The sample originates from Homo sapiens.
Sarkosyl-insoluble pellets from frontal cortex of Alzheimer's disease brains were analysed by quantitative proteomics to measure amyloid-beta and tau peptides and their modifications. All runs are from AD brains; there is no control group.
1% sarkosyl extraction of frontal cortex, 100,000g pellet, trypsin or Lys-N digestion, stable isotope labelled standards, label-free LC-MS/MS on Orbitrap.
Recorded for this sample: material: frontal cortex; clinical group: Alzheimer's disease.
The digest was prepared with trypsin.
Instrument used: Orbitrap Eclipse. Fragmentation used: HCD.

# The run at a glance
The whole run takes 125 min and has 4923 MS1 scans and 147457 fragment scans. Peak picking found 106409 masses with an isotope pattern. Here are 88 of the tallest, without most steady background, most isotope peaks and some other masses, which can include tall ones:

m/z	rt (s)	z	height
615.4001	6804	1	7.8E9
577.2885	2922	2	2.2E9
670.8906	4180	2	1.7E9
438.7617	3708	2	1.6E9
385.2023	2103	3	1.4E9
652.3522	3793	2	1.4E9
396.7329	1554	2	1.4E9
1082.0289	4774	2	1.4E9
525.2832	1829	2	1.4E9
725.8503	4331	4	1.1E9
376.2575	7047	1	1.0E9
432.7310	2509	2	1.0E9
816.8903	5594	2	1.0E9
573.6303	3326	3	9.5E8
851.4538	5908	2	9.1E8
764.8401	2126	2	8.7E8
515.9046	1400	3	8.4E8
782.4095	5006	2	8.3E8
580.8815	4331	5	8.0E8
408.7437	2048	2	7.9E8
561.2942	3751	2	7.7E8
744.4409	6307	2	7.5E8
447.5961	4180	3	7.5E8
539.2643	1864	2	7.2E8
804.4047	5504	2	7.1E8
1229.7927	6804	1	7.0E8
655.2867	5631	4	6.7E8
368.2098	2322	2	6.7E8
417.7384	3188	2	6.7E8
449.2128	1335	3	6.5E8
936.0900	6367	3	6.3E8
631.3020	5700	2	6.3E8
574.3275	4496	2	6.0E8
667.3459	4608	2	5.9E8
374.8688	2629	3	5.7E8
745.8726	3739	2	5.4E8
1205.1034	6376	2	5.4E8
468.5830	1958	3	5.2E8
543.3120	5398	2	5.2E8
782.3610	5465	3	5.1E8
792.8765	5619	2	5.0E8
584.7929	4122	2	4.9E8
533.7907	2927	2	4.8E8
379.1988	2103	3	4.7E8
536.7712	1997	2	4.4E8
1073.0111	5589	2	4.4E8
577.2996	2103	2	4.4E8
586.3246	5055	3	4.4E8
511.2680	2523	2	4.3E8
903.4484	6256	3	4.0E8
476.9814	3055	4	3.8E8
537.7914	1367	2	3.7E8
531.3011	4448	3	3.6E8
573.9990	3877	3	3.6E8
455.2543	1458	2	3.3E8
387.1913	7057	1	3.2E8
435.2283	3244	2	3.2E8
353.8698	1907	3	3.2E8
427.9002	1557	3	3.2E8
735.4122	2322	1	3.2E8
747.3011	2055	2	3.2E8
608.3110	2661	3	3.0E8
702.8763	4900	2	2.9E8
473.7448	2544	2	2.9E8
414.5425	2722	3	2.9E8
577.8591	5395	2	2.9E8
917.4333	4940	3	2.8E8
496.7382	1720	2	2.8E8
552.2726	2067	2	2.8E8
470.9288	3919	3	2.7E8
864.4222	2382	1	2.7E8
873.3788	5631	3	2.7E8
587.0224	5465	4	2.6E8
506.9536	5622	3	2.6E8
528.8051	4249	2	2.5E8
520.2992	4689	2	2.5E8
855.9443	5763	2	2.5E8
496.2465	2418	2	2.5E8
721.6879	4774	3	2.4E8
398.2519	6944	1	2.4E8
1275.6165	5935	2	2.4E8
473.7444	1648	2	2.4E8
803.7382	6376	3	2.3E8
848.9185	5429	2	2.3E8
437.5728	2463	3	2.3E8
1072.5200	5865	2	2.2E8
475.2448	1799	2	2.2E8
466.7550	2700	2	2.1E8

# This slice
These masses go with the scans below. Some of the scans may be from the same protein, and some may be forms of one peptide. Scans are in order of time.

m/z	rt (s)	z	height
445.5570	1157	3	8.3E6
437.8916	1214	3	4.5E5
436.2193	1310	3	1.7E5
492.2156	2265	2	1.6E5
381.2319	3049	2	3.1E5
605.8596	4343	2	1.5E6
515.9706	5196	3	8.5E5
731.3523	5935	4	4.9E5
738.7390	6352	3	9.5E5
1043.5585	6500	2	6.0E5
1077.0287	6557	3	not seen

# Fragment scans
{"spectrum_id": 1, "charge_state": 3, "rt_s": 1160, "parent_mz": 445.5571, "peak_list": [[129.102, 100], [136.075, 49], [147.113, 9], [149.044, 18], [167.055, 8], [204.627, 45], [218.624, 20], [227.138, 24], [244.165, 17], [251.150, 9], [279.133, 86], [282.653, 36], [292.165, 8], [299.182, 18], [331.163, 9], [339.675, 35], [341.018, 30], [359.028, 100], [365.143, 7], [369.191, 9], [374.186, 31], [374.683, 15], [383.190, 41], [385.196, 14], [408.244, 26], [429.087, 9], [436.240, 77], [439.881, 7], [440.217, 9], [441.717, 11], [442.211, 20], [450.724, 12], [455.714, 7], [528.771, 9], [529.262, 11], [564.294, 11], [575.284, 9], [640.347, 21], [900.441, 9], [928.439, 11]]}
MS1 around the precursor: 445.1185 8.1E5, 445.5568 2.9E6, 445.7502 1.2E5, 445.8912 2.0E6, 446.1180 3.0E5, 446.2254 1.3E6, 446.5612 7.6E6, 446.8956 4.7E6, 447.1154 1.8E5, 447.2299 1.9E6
Match: TC(cam)NTQVHLHPK
Match probability: 0.60
Competing matches: -
From: Ubiquitin carboxyl-terminal hydrolase CYLD (CYLD, Q9NQC7), if the peptide is right
Assigned peaks: y1-H2O = 129.102, y1 = 147.113, y2-NH3 = 227.138, y2 = 244.165, parent-NH3+++ = 439.881, parent-NH3+++ isotope = 440.217

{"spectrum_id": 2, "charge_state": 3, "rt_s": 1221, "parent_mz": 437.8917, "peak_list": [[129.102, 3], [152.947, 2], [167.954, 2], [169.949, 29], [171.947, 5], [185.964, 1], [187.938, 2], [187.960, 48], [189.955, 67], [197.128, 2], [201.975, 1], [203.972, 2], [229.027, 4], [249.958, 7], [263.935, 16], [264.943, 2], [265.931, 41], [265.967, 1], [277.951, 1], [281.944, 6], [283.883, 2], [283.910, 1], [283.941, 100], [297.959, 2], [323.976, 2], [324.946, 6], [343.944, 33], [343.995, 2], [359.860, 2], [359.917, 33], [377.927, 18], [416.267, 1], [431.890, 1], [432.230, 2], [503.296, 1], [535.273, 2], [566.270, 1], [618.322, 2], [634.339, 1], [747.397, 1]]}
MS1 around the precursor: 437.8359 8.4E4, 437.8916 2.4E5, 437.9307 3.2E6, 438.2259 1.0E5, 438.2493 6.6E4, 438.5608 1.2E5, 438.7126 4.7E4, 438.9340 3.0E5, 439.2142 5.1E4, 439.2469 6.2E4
Match: ELGHEKDSLQR
Match probability: 0.90
Competing matches: -
From: Liprin-alpha-3 (PPFIA3, O75145)
Assigned peaks: y3 = 416.267, parent-H2O+++ = 431.890, y4 = 503.296, y9++ = 535.273, y5 = 618.322

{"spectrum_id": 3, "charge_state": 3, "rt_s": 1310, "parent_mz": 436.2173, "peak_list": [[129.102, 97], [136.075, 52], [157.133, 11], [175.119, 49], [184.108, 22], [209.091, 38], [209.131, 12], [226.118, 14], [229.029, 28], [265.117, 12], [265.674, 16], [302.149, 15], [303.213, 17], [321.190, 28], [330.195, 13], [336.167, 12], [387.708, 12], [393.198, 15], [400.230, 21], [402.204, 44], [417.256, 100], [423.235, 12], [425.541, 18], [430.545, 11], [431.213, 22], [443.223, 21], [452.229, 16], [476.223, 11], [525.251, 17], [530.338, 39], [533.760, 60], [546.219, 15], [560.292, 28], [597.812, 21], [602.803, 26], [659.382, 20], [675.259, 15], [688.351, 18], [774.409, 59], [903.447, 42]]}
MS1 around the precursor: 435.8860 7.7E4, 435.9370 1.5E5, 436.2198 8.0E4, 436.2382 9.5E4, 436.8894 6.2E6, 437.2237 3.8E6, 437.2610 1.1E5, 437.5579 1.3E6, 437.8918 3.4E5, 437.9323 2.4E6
Match: no confident match

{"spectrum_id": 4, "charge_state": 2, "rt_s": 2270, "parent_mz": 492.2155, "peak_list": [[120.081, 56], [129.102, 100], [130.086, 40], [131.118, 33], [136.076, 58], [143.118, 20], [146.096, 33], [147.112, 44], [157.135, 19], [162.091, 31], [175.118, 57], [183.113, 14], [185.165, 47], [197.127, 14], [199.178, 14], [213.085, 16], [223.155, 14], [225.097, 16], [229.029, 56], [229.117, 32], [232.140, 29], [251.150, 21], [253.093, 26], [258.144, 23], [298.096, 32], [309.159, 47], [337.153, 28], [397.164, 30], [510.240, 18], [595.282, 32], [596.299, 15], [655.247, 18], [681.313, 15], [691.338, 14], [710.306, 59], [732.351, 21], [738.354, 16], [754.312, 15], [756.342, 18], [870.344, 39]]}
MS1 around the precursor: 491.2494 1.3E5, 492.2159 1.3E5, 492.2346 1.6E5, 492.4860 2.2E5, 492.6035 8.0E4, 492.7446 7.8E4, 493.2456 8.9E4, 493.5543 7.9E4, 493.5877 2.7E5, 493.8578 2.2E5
Match: LC(cam)DFTDGR
Match probability: 0.99
Competing matches: -
From: Paternally-expressed gene 3 protein (PEG3, Q9GZU2)
Assigned peaks: Imm-F = 120.081, y1 = 175.118, y2 = 232.140, y5 = 595.282, y6 = 710.306, y7 = 870.344

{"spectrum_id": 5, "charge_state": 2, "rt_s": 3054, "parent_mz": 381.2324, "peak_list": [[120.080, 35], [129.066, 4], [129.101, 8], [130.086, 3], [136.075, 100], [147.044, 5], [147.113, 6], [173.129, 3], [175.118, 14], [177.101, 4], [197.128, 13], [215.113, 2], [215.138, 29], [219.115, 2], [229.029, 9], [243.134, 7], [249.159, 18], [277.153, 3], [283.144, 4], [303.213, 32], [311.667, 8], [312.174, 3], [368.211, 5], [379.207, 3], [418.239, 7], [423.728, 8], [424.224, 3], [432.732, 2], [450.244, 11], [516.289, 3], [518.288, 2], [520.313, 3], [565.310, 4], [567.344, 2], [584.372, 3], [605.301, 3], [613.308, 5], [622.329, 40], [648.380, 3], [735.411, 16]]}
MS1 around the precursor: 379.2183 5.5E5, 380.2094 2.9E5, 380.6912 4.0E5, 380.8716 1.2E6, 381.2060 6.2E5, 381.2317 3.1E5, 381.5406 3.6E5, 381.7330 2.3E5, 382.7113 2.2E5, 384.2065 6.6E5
Match: no confident match

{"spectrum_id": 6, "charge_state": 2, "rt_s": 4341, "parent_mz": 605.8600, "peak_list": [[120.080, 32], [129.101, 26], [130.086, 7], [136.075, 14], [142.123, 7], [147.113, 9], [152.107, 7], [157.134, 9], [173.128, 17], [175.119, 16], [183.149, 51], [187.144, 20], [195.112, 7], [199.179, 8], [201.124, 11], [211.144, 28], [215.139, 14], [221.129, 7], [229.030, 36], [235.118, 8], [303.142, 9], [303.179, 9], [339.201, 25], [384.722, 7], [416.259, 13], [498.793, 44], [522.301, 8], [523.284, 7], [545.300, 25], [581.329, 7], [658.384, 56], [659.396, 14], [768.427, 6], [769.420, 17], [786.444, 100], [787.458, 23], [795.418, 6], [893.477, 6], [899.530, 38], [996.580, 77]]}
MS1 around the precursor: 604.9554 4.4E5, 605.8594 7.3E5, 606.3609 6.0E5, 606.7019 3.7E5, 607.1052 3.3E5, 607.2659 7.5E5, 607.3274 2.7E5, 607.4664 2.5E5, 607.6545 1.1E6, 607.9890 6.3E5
Match: LTPLQLEIQR
Match probability: 0.99
Competing matches: -
From: Cell cycle and apoptosis regulator protein 2 (CCAR2, Q8N163)
Assigned peaks: y1 = 175.119, internal-PL-CO = 183.149, a2 = 187.144, internal-PL = 211.144, b2 = 215.139, y2 = 303.179, internal-PLQ = 339.201, y6-H2O++ = 384.722, y3 = 416.259, y8++ = 498.793, y4 = 545.300, internal-PLQLE = 581.329, y5 = 658.384, y6-H2O = 768.427, y6-NH3 = 769.420, y6 = 786.444, y7 = 899.530, y8 = 996.580

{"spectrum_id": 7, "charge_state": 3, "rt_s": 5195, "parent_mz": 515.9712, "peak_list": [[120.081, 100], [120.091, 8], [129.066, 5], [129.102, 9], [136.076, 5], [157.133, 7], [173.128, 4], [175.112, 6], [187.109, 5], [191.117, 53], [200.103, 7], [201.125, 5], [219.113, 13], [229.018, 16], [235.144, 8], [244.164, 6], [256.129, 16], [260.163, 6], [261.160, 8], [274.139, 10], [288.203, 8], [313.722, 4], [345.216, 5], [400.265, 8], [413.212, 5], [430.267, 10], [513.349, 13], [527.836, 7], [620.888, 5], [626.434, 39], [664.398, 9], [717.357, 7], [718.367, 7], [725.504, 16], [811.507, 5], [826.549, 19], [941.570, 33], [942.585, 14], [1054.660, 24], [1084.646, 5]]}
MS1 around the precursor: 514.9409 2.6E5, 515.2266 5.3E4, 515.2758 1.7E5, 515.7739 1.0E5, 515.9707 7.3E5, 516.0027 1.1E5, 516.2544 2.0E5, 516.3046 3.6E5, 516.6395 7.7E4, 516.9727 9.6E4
Match: AFSSVLDTVLLRPK
Match probability: 0.99
Competing matches: -
From: Ubiquitin carboxyl-terminal hydrolase CYLD (CYLD, Q9NQC7)
Assigned peaks: Imm-F = 120.081, y1-H2O = 129.102, internal-TV-CO = 173.128, internal-SV = 187.109, a2 = 191.117, internal-TV = 201.125, b2 = 219.113, y2 = 244.164, internal-SSV-H2O = 256.129, internal-SSV = 274.139, y5++ = 313.722, y3 = 400.265, y4 = 513.349, y9++ = 527.836, y11++ = 620.888, y5 = 626.434, y12++ = 664.398, y6 = 725.504, y7 = 826.549, y8 = 941.570, y9 = 1054.660

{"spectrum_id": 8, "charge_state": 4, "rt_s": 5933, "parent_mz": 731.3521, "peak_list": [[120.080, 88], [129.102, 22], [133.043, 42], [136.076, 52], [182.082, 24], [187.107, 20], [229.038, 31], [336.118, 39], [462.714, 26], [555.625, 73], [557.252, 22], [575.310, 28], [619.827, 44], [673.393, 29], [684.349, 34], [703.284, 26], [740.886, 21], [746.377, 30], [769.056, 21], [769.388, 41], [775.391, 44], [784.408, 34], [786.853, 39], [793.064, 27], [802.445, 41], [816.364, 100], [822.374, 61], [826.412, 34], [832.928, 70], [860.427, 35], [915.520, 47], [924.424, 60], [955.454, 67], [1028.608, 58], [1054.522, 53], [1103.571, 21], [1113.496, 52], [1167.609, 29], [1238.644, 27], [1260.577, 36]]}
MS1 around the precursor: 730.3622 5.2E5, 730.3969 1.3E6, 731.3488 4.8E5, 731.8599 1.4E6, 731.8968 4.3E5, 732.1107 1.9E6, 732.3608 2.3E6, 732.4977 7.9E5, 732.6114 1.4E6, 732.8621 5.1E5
Match: no peptide assigned
Seems to contain ions of: YC(cam)LEHLPAEFPSLEALVENHAVTER, charge 4, m/z 731.86; its peaks: y5 = 575.310, b5 = 703.284, y7 = 826.412, y8 = 955.454, y9 = 1054.522, b9 = 1113.496, y10 = 1167.609, y11 = 1238.644, b10 = 1260.577

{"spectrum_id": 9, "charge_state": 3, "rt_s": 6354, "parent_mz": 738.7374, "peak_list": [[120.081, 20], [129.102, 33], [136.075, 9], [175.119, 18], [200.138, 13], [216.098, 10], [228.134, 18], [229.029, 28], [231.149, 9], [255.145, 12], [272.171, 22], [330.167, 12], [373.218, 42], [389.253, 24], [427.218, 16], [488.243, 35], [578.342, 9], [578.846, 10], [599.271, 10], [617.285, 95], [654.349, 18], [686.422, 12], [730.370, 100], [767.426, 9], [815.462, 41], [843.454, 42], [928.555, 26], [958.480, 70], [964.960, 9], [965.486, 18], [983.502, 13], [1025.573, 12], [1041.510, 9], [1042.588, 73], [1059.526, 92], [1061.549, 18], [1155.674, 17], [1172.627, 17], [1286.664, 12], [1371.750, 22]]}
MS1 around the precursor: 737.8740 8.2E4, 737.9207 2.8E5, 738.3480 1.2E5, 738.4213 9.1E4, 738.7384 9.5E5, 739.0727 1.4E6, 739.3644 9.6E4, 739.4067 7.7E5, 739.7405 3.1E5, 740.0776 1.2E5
Match: KIFPSLELNITDLLEDTPR
Match probability: 0.99
Competing matches: -
From: Ubiquitin carboxyl-terminal hydrolase CYLD (CYLD, Q9NQC7)
Assigned peaks: Imm-F = 120.081, y1 = 175.119, internal-LN-CO = 200.138, internal-LN = 228.134, y2-NH3 = 255.145, y2 = 272.171, internal-SLE = 330.167, y3 = 373.218, b3 = 389.253, internal-PSLE = 427.218, y4 = 488.243, b10++ = 578.342, b10++ isotope = 578.846, y5-H2O = 599.271, y5 = 617.285, b6 = 686.422, y6 = 730.370, b7 = 815.462, y7 = 843.454, b8 = 928.555, y8 = 958.480, b9-NH3 = 1025.573, y9-H2O = 1041.510, b9 = 1042.588, y9 = 1059.526, b10 = 1155.674, y11 = 1286.664, b12 = 1371.750

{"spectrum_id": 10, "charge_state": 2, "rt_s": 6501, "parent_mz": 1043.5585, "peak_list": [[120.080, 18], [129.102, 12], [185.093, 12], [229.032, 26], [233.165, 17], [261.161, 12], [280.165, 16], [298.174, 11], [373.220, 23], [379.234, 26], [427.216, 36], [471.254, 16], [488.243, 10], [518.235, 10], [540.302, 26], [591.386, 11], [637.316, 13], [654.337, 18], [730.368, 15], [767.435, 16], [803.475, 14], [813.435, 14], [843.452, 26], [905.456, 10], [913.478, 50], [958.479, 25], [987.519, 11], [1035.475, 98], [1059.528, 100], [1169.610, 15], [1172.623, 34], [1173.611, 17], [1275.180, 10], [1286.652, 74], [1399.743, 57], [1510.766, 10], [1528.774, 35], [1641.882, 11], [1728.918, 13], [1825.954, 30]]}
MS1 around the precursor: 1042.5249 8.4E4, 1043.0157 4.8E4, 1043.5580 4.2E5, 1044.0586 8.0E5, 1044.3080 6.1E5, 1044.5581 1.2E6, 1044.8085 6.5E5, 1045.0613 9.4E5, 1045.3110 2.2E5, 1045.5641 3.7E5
Relative to scan 9, this peptide measures about 128.09 Da lighter. The peaks in common include that scan's y3, y4, y6, y7, y8, y9 and y11. Shifted by that mass: that scan's b3 to 261.161 (b2 here).
Match: IFPSLELNITDLLEDTPR
Match probability: 0.99
Competing matches: -
From: Ubiquitin carboxyl-terminal hydrolase CYLD (CYLD, Q9NQC7)
Assigned peaks: Imm-F = 120.080, internal-PS = 185.093, a2 = 233.165, b2 = 261.161, internal-PSL-H2O = 280.165, internal-PSL = 298.174, y3 = 373.220, internal-PSLE = 427.216, y4 = 488.243, internal-PSLEL = 540.302, y6 = 730.368, y7 = 843.452, y16++ = 913.478, y8 = 958.479, y9 = 1059.528, y10 = 1172.623, y11 = 1286.652, y12 = 1399.743, y13-H2O = 1510.766, y13 = 1528.774, y14 = 1641.882, y15 = 1728.918, y16 = 1825.954

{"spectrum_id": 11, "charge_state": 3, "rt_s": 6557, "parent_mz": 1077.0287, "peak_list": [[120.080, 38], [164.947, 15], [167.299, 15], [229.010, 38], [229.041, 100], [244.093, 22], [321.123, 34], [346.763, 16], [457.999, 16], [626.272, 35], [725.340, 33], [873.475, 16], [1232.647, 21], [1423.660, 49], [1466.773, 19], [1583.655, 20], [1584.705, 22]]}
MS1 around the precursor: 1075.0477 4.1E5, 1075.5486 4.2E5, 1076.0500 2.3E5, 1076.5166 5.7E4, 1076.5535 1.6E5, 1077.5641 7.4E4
Match: unassigned

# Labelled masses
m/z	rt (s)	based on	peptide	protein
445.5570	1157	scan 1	TC(cam)NTQVHLHPK (uncertain)	CYLD, if the peptide is right
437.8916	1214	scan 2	ELGHEKDSLQR	PPFIA3
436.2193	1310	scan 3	not assigned	-
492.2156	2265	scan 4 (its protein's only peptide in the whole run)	LC(cam)DFTDGR	PEG3 (rests on one peptide)
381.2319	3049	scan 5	not assigned	-
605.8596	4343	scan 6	LTPLQLEIQR	CCAR2
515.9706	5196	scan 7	AFSSVLDTVLLRPK	CYLD
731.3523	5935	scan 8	not assigned	-
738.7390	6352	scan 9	KIFPSLELNITDLLEDTPR	CYLD
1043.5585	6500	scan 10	IFPSLELNITDLLEDTPR	CYLD
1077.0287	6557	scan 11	not assigned	-

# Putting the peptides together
- Scans 7, 9 and 10: 3 peptides of Ubiquitin carboxyl-terminal hydrolase CYLD (CYLD, Q9NQC7). These scans cover residues 612-625 and 768-786 of its 956 residues. Scan 1 may belong here too.